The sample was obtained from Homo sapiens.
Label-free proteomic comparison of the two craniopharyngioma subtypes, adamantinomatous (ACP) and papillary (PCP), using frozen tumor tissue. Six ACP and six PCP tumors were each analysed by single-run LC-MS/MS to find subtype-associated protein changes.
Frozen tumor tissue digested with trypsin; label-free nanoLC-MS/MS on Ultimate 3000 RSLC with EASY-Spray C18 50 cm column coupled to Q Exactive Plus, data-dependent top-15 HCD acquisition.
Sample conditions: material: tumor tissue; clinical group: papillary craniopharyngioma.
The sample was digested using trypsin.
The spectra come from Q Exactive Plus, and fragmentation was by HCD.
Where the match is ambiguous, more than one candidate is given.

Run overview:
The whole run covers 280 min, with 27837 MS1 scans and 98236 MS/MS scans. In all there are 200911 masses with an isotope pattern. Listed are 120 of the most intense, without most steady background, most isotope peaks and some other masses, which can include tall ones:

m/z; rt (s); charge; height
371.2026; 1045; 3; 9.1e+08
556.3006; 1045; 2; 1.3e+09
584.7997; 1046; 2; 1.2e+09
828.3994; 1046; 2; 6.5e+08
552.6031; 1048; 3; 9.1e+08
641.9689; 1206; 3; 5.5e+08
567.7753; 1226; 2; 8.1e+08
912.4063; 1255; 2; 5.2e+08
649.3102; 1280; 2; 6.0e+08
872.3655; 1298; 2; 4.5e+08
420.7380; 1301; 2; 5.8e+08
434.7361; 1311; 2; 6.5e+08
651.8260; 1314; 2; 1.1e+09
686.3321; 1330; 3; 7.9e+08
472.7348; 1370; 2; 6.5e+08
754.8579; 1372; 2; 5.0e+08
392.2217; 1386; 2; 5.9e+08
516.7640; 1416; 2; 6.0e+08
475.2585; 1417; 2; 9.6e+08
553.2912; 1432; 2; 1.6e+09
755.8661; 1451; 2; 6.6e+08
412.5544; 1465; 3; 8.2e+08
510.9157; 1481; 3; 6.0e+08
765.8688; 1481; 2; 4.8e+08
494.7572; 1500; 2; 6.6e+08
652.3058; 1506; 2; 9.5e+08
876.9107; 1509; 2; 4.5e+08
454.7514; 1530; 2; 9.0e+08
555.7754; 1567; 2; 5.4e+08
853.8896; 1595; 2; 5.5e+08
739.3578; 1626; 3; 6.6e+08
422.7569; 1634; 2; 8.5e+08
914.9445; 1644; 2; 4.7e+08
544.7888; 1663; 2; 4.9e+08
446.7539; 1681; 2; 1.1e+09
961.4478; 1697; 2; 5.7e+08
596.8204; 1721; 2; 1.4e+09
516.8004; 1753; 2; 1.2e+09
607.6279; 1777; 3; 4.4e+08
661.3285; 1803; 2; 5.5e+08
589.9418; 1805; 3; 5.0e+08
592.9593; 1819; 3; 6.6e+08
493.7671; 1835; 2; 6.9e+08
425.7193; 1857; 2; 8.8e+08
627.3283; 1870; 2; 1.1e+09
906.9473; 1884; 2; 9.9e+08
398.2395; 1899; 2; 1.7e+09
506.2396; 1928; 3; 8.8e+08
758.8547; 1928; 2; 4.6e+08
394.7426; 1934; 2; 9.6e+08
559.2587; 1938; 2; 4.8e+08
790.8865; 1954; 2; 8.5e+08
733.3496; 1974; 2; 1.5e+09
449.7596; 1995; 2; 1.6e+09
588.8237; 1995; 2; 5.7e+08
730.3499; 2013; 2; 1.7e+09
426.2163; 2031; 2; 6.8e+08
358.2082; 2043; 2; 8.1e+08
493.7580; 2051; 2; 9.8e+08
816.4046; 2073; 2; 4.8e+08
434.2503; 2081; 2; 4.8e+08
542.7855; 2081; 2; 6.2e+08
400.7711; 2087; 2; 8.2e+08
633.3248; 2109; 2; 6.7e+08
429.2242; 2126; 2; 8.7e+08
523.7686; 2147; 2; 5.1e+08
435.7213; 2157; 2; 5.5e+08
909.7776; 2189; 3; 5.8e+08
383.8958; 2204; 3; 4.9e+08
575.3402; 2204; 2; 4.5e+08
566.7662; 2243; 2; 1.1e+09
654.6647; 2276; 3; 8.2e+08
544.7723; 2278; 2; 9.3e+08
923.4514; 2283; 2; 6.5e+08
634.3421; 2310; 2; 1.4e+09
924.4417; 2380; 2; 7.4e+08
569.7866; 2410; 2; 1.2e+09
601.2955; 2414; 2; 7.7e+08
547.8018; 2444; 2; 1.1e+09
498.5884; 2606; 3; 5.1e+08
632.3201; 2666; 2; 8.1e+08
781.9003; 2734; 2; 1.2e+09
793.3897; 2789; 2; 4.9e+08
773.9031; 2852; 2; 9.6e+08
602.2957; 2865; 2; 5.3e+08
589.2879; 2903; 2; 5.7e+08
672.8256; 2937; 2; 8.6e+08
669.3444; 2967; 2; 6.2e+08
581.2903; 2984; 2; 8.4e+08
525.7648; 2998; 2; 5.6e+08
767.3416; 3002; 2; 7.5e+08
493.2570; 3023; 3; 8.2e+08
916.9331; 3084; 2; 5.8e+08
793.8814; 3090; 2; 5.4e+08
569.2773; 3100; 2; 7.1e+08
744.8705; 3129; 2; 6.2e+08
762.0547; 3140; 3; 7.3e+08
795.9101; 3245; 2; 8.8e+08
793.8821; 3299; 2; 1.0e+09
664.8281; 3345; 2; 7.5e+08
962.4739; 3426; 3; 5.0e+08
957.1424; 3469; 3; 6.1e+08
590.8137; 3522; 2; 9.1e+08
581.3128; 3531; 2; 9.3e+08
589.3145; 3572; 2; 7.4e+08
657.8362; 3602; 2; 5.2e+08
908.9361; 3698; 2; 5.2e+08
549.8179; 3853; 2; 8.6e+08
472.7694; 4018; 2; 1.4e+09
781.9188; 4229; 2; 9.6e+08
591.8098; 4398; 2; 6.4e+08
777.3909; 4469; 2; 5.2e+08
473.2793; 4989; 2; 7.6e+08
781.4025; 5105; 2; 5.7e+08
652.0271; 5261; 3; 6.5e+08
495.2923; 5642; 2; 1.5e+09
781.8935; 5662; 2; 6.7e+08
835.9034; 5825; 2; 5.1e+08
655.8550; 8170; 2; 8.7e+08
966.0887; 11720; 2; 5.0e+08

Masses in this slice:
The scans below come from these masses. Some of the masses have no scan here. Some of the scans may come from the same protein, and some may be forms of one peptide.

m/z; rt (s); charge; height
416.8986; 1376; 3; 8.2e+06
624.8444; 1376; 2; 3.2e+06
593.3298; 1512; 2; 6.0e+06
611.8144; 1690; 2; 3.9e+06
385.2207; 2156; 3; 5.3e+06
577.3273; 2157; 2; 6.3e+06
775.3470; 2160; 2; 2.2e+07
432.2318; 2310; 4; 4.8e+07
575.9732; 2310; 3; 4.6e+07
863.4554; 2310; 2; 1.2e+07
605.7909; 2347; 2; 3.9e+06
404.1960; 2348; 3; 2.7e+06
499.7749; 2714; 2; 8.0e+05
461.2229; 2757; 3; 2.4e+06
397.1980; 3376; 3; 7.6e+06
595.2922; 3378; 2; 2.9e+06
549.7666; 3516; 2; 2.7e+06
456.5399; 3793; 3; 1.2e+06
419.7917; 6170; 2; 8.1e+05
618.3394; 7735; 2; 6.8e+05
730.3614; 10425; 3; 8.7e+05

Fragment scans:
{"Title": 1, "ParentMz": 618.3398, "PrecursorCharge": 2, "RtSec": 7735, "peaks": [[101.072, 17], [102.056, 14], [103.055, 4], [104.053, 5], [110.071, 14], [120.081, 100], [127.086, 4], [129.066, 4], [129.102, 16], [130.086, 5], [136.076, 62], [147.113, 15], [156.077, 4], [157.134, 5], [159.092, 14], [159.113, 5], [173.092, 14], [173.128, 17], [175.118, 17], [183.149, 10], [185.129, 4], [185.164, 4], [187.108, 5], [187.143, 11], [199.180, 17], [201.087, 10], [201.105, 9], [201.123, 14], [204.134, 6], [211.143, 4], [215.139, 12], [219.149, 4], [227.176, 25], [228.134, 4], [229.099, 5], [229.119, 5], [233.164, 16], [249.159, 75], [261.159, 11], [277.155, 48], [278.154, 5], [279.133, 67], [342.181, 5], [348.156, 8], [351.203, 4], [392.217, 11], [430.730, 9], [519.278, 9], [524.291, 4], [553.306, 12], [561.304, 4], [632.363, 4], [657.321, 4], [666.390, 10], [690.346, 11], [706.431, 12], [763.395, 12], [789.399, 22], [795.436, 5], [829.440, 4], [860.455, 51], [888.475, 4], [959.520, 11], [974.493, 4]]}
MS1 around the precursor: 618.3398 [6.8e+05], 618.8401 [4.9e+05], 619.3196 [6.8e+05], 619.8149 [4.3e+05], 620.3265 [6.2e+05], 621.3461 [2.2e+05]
Top candidate: YIVPMLTVDGK [0.99]
Fragment assignments: 147.113 y(1), 204.134 y(2), 519.278 y(5), 632.363 y(6), 763.395 y(7), 860.455 y(8), 430.730 y(8) 2+, 959.520 y(9), 277.155 b(2), 129.102 y(1)-H2O, 130.086 y(1)-NH3, 187.108 y(2)-NH3, 249.159 a(2), 104.053 M immonium, 136.076 Y immonium

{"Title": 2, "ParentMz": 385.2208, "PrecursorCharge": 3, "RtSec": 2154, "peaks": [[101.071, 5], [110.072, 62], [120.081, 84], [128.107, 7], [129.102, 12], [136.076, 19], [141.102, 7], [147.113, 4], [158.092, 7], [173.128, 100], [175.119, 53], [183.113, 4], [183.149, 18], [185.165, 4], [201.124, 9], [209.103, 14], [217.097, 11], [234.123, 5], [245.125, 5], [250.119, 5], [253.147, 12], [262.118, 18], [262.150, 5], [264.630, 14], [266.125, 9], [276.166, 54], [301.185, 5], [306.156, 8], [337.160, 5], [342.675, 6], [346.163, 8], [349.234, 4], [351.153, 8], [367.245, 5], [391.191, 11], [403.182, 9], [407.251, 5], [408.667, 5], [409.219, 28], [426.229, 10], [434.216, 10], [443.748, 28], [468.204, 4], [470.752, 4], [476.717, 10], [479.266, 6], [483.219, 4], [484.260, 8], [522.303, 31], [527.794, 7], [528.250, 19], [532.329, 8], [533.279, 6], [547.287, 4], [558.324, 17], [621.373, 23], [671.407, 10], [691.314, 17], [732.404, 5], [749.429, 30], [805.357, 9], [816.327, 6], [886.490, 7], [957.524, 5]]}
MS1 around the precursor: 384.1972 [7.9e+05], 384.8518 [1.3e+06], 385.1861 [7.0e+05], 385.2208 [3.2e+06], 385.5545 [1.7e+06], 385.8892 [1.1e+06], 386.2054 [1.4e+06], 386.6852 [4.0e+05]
Top candidate: VPAHQVLFSR [0.99]
Fragment assignments: 175.119 y(1), 262.150 y(2), 409.219 y(3), 522.303 y(4), 621.373 y(5), 749.429 y(6), 886.490 y(7), 443.748 y(7) 2+, 957.524 y(8), 479.266 y(8) 2+, 527.794 y(9) 2+, 533.279 b(5), 158.092 y(1)-NH3, 245.125 y(2)-NH3, 732.404 y(6)-NH3, 470.752 y(8)-NH3 2+, 209.103 int. AH, 266.125 int. HQ, 306.156 int. PAH, 337.160 int. AHQ, 434.216 int. PAHQ, 101.071 Q immonium, 110.072 H immonium, 120.081 F immonium

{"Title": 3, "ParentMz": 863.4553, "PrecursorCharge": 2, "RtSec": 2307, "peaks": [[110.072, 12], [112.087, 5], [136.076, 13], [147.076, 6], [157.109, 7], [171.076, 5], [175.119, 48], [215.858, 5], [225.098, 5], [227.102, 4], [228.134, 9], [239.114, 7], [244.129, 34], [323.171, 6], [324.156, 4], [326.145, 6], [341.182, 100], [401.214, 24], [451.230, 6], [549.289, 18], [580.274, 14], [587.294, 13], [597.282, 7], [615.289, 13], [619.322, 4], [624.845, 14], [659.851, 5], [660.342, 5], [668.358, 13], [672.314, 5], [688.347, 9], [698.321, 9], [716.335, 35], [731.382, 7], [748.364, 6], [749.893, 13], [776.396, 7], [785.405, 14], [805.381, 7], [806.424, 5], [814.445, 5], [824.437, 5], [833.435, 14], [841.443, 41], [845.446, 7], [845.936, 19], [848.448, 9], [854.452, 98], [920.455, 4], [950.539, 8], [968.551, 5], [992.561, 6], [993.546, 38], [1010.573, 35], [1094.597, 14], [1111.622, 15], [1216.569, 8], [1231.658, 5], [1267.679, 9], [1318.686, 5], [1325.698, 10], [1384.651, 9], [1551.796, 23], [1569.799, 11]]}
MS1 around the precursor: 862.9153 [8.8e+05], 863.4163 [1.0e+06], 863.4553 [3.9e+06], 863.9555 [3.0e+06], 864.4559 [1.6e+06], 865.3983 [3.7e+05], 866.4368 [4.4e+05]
Top candidate: GGIYSHTPVSLGRPER [0.99]
Fragment assignments: 175.119 y(1), 401.214 y(3), 814.445 y(7), 1010.573 y(9), 1111.622 y(10), 624.845 y(11) 2+, 668.358 y(12) 2+, 749.893 y(13) 2+, 806.424 y(14) 2+, 228.134 b(3), 615.289 b(6), 716.335 b(7), 1325.698 b(13), 1551.796 b(15), 776.396 b(15) 2+, 157.109 y(1)-H2O, 992.561 y(9)-H2O, 993.546 y(9)-NH3, 1094.597 y(10)-NH3, 1231.658 y(11)-NH3, 1318.686 y(12)-NH3, 659.851 y(12)-NH3 2+, 597.282 b(6)-H2O, 698.321 b(7)-H2O, 587.294 a(6), 854.452 precursor-H2O 2+, 225.098 int. SH, 227.102 int. PE, 239.114 int. HT, 326.145 int. SHT, 110.072 H immonium, 112.087 R-NH3 immonium, 136.076 Y immonium

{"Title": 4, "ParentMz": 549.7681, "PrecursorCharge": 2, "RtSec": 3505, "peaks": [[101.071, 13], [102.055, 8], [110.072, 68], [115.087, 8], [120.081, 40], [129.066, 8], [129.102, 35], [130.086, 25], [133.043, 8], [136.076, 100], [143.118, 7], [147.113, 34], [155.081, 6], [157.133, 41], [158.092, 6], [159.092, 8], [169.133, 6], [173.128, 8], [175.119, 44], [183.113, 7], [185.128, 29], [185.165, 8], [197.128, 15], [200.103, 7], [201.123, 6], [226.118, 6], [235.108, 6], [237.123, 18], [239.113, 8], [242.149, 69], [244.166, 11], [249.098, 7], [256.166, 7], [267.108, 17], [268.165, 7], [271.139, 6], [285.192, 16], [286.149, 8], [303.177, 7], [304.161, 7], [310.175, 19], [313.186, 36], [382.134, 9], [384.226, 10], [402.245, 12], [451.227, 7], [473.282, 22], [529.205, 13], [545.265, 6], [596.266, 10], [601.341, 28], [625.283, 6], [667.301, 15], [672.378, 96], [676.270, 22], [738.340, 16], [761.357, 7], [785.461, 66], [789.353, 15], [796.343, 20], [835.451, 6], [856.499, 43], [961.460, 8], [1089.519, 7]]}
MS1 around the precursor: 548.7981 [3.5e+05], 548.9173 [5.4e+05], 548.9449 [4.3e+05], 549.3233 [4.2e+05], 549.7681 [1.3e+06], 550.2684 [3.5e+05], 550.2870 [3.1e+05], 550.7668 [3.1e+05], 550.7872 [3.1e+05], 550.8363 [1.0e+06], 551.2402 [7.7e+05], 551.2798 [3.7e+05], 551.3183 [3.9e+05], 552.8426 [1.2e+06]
Top candidate: HEDFFLYK [0.99]
Fragment assignments: 147.113 y(1), 310.175 y(2), 961.460 y(7), 267.108 b(2), 382.134 b(3), 529.205 b(4), 676.270 b(5), 789.353 b(6), 129.102 y(1)-H2O, 130.086 y(1)-NH3, 249.098 b(2)-H2O, 239.113 a(2), 761.357 a(6), 102.055 E immonium, 110.072 H immonium, 120.081 F immonium, 136.076 Y immonium

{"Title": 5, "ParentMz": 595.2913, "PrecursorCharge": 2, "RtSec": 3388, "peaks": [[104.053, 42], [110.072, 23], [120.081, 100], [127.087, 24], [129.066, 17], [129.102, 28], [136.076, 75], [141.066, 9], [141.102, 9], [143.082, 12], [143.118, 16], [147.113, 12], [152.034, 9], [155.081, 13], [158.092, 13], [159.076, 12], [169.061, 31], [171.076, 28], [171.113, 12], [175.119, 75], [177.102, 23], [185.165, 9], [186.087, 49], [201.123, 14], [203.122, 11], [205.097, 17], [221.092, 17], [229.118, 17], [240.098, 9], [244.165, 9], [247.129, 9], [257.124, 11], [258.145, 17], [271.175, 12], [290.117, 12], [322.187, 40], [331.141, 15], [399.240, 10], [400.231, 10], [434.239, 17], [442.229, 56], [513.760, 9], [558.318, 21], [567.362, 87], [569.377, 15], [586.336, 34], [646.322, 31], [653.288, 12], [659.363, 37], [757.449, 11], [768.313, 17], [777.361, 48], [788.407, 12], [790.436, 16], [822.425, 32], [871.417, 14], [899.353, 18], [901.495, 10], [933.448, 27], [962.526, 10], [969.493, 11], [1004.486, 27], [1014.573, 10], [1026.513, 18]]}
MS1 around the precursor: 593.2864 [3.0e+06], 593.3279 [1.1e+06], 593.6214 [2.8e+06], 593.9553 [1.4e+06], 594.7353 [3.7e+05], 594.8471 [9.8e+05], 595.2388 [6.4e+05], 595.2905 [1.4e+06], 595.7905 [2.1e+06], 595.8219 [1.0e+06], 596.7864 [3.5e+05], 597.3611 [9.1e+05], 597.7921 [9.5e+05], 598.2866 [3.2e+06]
Top candidate: YGFYTHVFR [0.99]
Fragment assignments: 175.119 y(1), 322.187 y(2), 558.318 y(4), 659.363 y(5), 822.425 y(6), 969.493 y(7), 1026.513 y(8), 513.760 y(8) 2+, 221.092 b(2), 158.092 y(1)-NH3, 110.072 H immonium, 120.081 F immonium, 136.076 Y immonium

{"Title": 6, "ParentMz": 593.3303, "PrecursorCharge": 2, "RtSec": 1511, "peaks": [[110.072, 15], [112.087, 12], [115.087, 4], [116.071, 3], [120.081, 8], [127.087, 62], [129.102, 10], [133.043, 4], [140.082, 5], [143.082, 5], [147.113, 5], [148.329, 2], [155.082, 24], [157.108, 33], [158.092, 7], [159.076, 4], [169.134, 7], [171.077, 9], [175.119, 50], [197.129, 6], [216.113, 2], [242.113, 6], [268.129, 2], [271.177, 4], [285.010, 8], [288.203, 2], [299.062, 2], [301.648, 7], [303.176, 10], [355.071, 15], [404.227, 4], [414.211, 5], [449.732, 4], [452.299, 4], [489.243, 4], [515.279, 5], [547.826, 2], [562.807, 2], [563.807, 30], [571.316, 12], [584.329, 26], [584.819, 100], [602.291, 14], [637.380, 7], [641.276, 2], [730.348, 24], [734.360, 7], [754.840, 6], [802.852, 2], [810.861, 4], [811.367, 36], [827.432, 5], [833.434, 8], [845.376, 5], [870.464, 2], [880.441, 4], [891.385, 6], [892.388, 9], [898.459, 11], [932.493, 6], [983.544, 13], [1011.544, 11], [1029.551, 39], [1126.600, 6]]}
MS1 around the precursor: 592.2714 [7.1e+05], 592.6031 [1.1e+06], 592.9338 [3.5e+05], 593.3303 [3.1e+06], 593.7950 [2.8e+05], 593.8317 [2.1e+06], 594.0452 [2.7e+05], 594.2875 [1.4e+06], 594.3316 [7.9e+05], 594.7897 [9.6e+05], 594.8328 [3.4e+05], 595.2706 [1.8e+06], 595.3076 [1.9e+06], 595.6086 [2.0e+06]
Top candidate: RPVVGQC[+57.0215]TIR [0.99]
Fragment assignments: 175.119 y(1), 288.203 y(2), 734.360 y(6), 833.434 y(7), 932.493 y(8), 1029.551 y(9), 515.279 y(9) 2+, 452.299 b(4), 637.380 b(6), 898.459 b(8), 449.732 b(8) 2+, 1011.544 b(9), 157.108 y(1)-H2O, 158.092 y(1)-NH3, 271.177 y(2)-NH3, 880.441 b(8)-H2O, 870.464 a(8), 983.544 a(9), 584.329 precursor-H2O 2+, 584.819 precursor-NH3 2+, 112.087 R-NH3 immonium, 133.043 C(cam) immonium

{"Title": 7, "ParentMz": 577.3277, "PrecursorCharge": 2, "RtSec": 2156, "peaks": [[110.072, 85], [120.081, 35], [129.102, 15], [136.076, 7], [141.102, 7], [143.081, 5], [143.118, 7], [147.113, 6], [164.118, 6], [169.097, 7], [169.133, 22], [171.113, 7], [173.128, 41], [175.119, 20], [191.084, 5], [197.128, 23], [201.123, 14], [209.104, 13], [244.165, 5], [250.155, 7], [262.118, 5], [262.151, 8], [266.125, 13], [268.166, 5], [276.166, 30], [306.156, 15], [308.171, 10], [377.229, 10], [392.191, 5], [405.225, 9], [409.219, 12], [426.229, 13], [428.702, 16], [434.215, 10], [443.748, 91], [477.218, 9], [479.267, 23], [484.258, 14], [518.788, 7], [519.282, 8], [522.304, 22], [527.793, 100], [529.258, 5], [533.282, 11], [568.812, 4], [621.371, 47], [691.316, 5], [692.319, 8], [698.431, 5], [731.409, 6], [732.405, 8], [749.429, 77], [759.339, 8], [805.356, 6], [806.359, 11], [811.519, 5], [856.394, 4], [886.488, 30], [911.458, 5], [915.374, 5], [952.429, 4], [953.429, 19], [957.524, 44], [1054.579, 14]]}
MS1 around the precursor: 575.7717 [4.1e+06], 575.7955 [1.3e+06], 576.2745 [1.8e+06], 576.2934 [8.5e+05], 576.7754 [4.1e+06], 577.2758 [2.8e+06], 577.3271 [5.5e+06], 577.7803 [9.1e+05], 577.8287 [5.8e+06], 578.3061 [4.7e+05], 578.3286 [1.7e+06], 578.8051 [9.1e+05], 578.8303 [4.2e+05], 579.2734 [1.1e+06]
The same neutral mass as scan 2, in a different charge state and at about the same time. Shared peaks include that scan's y(4), y(5), y(6), y(7), y(7) 2+, y(8), y(8) 2+ and y(9) 2+.
Top candidate: VPAHQVLFSR [0.99]
Fragment assignments: 175.119 y(1), 262.151 y(2), 409.219 y(3), 522.304 y(4), 621.371 y(5), 749.429 y(6), 886.488 y(7), 443.748 y(7) 2+, 957.524 y(8), 479.267 y(8) 2+, 1054.579 y(9), 527.793 y(9) 2+, 197.128 b(2), 268.166 b(3), 405.225 b(4), 533.282 b(5), 392.191 y(3)-NH3, 732.405 y(6)-NH3, 518.788 y(9)-H2O 2+, 519.282 y(9)-NH3 2+, 250.155 b(3)-H2O, 169.133 a(2), 377.229 a(4), 568.812 precursor-NH3 2+, 141.102 int. PA-CO, 169.097 int. PA, 209.104 int. AH, 266.125 int. HQ, 306.156 int. PAH, 434.215 int. PAHQ, 110.072 H immonium, 120.081 F immonium

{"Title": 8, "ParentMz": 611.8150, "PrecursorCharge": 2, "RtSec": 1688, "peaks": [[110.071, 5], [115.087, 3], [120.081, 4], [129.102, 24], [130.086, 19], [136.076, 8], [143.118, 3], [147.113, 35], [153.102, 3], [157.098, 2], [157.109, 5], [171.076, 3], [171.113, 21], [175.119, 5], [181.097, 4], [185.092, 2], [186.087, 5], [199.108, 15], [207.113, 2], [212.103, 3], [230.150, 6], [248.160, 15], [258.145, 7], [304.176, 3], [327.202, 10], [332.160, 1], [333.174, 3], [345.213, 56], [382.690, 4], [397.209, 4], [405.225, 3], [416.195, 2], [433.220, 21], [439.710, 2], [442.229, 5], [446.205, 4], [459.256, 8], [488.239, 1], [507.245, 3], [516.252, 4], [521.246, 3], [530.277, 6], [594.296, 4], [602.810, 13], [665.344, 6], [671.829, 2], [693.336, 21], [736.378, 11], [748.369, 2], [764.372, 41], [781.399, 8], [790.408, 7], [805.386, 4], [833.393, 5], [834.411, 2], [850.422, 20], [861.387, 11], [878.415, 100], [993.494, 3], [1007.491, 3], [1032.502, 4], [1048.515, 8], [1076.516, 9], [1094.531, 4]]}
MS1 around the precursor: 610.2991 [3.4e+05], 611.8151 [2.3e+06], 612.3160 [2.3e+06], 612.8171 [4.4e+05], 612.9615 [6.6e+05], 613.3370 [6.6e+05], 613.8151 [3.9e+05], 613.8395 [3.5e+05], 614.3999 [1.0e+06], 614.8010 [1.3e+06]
Top candidate: RFEPYANPTK [0.99]
Fragment assignments: 147.113 y(1), 248.160 y(2), 345.213 y(3), 459.256 y(4), 790.408 y(7), 304.176 b(2), 433.220 b(3), 530.277 b(4), 693.336 b(5), 764.372 b(6), 382.690 b(6) 2+, 878.415 b(7), 439.710 b(7) 2+, 488.239 b(8) 2+, 1076.516 b(9), 129.102 y(1)-H2O, 130.086 y(1)-NH3, 230.150 y(2)-H2O, 327.202 y(3)-H2O, 442.229 y(4)-NH3, 1048.515 y(9)-H2O, 416.195 b(3)-NH3, 861.387 b(7)-NH3, 405.225 a(3), 665.344 a(5), 736.378 a(6), 850.422 a(7), 602.810 precursor-H2O 2+, 171.113 int. PT-CO, 181.097 int. PT-H2O, 186.087 int. AN, 199.108 int. PT, 212.103 int. NP, 332.160 int. PYA, 446.205 int. PYAN, 120.081 F immonium, 136.076 Y immonium

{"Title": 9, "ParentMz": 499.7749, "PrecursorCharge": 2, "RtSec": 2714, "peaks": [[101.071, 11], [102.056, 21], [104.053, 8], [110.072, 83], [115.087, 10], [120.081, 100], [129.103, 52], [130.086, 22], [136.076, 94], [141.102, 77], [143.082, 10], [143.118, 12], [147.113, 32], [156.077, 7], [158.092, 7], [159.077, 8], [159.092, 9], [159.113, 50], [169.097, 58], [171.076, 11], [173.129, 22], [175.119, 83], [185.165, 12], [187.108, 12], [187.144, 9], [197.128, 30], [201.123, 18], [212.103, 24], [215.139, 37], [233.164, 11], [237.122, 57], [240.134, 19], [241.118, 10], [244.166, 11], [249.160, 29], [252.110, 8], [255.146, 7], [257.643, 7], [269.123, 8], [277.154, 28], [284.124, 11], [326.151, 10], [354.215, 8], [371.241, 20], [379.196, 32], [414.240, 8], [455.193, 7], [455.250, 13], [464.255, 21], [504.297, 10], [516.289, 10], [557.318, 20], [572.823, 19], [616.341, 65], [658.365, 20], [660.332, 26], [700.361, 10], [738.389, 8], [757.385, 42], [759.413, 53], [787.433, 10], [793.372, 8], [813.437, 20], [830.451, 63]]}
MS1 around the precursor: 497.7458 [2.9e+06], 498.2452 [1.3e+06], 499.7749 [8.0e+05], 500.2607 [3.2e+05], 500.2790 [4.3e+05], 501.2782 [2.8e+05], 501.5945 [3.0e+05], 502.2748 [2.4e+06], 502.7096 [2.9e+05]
Top candidate: APATTWPVR [0.99]
Fragment assignments: 175.119 y(1), 371.241 y(3), 557.318 y(4), 658.365 y(5), 759.413 y(6), 830.451 y(7), 464.255 y(8) 2+, 169.097 b(2), 240.134 b(3), 158.092 y(1)-NH3, 354.215 y(3)-NH3, 455.250 y(8)-H2O 2+, 141.102 a(2), 159.092 W immonium

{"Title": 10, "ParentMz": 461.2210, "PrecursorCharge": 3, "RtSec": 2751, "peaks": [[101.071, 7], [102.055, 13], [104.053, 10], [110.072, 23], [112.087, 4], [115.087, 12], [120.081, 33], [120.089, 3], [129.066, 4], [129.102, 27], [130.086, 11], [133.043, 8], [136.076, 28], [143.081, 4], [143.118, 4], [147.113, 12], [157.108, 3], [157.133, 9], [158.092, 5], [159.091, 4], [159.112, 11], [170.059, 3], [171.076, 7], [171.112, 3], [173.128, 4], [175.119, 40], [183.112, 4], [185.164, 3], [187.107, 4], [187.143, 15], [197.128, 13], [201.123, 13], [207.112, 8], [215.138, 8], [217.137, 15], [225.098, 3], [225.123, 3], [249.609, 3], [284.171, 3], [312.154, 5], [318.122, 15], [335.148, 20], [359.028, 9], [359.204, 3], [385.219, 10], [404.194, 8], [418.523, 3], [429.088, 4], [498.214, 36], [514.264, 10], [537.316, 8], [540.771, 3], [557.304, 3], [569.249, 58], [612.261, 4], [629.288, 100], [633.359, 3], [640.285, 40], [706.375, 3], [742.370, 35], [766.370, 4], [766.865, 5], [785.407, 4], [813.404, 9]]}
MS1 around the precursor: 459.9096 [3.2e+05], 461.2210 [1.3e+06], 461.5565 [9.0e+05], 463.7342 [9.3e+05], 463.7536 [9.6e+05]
Top candidate: RLDEDLAAYC[+57.0215]R [0.99]
Fragment assignments: 175.119 y(1), 335.148 y(2), 498.214 y(3), 249.609 y(3) 2+, 569.249 y(4), 640.285 y(5), 385.219 b(3), 514.264 b(4), 629.288 b(5), 742.370 b(6), 813.404 b(7), 157.108 y(1)-H2O, 158.092 y(1)-NH3, 318.122 y(2)-NH3, 612.261 b(5)-NH3, 115.087 int. AA-CO, 143.081 int. AA, 102.055 E immonium, 112.087 R-NH3 immonium, 133.043 C(cam) immonium, 136.076 Y immonium

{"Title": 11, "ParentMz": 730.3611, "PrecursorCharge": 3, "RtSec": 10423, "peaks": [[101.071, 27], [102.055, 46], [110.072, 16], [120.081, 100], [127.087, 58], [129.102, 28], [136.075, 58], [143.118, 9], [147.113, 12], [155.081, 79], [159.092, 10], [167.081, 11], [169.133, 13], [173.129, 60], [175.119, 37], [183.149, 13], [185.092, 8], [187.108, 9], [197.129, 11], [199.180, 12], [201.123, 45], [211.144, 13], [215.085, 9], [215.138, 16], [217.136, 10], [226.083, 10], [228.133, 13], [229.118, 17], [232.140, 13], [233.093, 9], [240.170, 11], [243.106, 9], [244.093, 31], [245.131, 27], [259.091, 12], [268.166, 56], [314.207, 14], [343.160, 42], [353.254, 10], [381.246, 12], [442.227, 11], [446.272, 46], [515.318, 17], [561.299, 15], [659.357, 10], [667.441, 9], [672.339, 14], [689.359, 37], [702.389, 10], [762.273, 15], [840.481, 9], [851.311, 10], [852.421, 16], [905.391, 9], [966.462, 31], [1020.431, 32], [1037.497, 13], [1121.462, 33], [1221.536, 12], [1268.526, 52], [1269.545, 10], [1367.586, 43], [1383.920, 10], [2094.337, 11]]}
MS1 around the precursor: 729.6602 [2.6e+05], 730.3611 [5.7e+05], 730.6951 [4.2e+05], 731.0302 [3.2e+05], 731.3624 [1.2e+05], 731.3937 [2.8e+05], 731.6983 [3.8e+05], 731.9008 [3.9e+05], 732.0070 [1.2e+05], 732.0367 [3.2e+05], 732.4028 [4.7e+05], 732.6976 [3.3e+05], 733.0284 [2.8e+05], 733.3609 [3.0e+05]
Top candidate: GPLLVQDVVFTDEMAHFDR [0.99]
Fragment assignments: 175.119 y(1), 905.391 y(7), 1020.431 y(8), 1121.462 y(9), 1268.526 y(10), 1367.586 y(11), 155.081 b(2), 268.166 b(3), 381.246 b(4), 127.087 a(2), 240.170 a(3), 353.254 a(4), 343.160 int. VQD, 442.227 int. VQDV, 101.071 Q immonium, 102.055 E immonium, 110.072 H immonium, 120.081 F immonium

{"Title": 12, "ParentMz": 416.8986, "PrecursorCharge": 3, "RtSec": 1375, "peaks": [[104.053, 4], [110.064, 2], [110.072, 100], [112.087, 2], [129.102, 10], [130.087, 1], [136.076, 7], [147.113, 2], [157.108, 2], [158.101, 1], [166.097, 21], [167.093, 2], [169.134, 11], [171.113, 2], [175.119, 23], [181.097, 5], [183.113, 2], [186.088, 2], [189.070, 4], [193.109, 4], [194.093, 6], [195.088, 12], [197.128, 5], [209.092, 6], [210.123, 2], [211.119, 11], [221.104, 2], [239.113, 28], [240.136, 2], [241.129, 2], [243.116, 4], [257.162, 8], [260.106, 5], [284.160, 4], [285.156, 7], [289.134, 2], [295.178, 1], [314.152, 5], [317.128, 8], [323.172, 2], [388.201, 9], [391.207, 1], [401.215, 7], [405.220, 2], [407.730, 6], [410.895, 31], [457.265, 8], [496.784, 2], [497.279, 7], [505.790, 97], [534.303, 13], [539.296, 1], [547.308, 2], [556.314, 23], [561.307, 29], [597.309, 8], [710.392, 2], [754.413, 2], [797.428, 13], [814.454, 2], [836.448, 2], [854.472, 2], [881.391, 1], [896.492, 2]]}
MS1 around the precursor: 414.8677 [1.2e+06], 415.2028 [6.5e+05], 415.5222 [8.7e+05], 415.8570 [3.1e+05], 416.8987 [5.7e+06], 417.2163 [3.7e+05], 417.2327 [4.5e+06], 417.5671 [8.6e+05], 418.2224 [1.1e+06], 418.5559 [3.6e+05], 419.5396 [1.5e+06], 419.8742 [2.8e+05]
Relative to scan 3, this peptide measures about 477.22 Da lighter. Shared peaks include that scan's y(1), y(3) and y(7). Shifted by that mass: that scan's b(7) to 239.113 (b(2) here).
Top candidate: HTPVSLGRPER [0.99]
Fragment assignments: 175.119 y(1), 401.215 y(3), 814.454 y(7), 407.730 y(7) 2+, 457.265 y(8) 2+, 505.790 y(9) 2+, 556.314 y(10) 2+, 239.113 b(2), 157.108 y(1)-H2O, 597.309 y(5)-NH3, 710.392 y(6)-NH3, 797.428 y(7)-NH3, 896.492 y(8)-NH3, 496.784 y(9)-H2O 2+, 497.279 y(9)-NH3 2+, 547.308 y(10)-H2O 2+, 221.104 b(2)-H2O, 211.119 a(2), 410.895 precursor-H2O 3+, 169.134 int. PV-CO, 171.113 int. LG, 197.128 int. PV, 284.160 int. PVS, 110.072 H immonium, 112.087 R-NH3 immonium

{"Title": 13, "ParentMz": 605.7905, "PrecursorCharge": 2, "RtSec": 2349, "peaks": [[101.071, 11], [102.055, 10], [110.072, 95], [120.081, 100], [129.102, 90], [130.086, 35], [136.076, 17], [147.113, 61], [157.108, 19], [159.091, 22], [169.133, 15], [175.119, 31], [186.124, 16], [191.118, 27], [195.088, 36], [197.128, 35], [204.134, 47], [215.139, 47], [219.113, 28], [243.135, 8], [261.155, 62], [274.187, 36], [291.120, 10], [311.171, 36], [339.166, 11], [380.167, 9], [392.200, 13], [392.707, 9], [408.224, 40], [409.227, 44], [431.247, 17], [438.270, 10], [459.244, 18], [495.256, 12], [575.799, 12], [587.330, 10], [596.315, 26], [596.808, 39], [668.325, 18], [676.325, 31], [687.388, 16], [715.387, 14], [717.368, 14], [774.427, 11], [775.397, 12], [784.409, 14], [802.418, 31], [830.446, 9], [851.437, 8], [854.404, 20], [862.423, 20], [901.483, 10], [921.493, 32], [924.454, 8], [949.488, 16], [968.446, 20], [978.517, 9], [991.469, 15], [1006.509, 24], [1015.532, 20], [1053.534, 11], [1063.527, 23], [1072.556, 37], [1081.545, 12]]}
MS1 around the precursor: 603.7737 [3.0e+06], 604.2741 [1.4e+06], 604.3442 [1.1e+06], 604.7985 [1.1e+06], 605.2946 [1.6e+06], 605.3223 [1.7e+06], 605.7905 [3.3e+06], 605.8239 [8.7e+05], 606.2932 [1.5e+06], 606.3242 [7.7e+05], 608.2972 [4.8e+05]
Top candidate: ELNWDDYKK [0.99]
Fragment assignments: 147.113 y(1), 438.270 y(3), 668.325 y(5), 854.404 y(6), 968.446 y(7), 243.135 b(2), 129.102 y(1)-H2O, 130.086 y(1)-NH3, 1063.527 y(8)-H2O, 339.166 b(3)-H2O, 102.055 a(1), 215.139 a(2), 136.076 Y immonium, 159.091 W immonium
Likely co-fragmented peptide: RPVGASFSFGGK, 2+, precursor 605.33. Ions: 204.134 y(2), 261.155 y(3), 408.224 y(4), 495.256 y(5), 715.387 b(7), 802.418 b(8), 949.488 b(9), 1006.509 b(10), 1053.534 y(11)

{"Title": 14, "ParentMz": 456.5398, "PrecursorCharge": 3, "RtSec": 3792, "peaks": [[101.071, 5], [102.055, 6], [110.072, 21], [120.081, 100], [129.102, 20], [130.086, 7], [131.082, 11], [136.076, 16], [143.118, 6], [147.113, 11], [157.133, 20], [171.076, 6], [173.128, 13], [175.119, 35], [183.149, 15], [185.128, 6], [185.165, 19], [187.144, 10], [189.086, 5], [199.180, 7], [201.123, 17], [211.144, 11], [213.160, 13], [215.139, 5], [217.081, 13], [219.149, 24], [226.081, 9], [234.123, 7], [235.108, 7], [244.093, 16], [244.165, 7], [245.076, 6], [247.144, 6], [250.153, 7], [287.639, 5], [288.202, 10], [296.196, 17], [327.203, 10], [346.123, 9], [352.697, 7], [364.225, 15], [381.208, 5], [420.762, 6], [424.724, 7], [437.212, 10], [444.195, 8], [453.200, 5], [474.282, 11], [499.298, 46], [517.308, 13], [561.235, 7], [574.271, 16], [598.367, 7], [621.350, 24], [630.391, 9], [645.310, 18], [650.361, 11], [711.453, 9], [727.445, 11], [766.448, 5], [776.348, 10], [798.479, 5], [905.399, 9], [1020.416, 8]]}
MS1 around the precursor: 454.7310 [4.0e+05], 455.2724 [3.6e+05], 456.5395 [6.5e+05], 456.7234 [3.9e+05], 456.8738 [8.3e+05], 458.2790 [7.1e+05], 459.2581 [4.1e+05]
Relative to scan 11, this peptide measures about 821.46 Da lighter. The peaks in common include that scan's y(1), y(7) and y(8).
Top candidate: VFTDEMAHFDR [0.99]
Fragment assignments: 175.119 y(1), 437.212 y(3), 574.271 y(4), 287.639 y(4) 2+, 645.310 y(5), 776.348 y(6), 905.399 y(7), 453.200 y(7) 2+, 1020.416 y(8), 561.235 y(9) 2+, 247.144 b(2), 444.195 y(7)-H2O 2+, 219.149 a(2), 346.123 int. TDE, 102.055 E immonium, 110.072 H immonium, 120.081 F immonium

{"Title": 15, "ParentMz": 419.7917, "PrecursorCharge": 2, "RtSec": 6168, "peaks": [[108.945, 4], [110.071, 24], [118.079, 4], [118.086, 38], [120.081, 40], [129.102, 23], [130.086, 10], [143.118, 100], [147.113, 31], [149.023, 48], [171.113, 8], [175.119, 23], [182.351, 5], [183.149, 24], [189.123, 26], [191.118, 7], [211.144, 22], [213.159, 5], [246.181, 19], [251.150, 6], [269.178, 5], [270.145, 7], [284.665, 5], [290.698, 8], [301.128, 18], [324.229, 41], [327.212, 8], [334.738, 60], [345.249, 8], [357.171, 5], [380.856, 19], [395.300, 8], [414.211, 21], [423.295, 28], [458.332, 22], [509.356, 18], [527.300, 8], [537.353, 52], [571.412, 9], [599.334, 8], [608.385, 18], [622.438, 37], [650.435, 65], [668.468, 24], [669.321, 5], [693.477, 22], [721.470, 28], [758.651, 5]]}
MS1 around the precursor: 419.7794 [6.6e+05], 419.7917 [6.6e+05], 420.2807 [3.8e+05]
Top candidate: GIPLLVVK [0.99]
Fragment assignments: 147.113 y(1), 246.181 y(2), 345.249 y(3), 458.332 y(4), 571.412 y(5), 668.468 y(6), 334.738 y(6) 2+, 171.113 b(2), 129.102 y(1)-H2O, 130.086 y(1)-NH3, 143.118 a(2), 324.229 int. IPL, 423.295 int. PLLV

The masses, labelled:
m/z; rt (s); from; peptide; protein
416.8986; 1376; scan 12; HTPVSLGRPER; TINAGL1
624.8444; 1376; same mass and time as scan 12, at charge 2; HTPVSLGRPER; TINAGL1
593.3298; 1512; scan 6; RPVVGQC[+57.0215]TIR; DYSF
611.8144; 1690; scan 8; RFEPYANPTK; HNRNPM
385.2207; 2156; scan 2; VPAHQVLFSR; DYSF
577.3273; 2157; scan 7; VPAHQVLFSR; DYSF
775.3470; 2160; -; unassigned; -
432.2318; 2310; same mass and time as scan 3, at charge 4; GGIYSHTPVSLGRPER; TINAGL1
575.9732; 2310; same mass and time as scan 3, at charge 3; GGIYSHTPVSLGRPER; TINAGL1
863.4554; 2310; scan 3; GGIYSHTPVSLGRPER; TINAGL1
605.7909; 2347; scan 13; ELNWDDYKK; GPD2
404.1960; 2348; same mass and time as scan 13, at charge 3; ELNWDDYKK; GPD2
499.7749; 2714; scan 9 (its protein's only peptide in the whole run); APATTWPVR; ARMCX1 (rests on one peptide)
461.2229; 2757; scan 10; RLDEDLAAYC[+57.0215]R; CNP
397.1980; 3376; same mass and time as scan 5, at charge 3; YGFYTHVFR; F2
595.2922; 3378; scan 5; YGFYTHVFR; F2
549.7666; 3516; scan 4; HEDFFLYK; TINAGL1
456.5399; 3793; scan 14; VFTDEMAHFDR; CAT
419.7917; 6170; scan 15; GIPLLVVK; ERAP2
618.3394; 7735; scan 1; YIVPMLTVDGK; AKR1A1
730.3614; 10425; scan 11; GPLLVQDVVFTDEMAHFDR; CAT

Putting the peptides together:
- Scans 2, 6 and 7: 2 peptides of Dysferlin (DYSF, O75923). These scans cover residues 809-818 and 1414-1423 of its 2080 residues.
- Scans 3, 4 and 12: 3 peptides of Tubulointerstitial nephritis antigen-like (TINAGL1, Q9GZM7). These scans cover residues 370-393 of its 467 residues.
- Scans 11 and 14: 2 peptides of Catalase (CAT, P04040). These scans cover residues 48-66 of its 527 residues.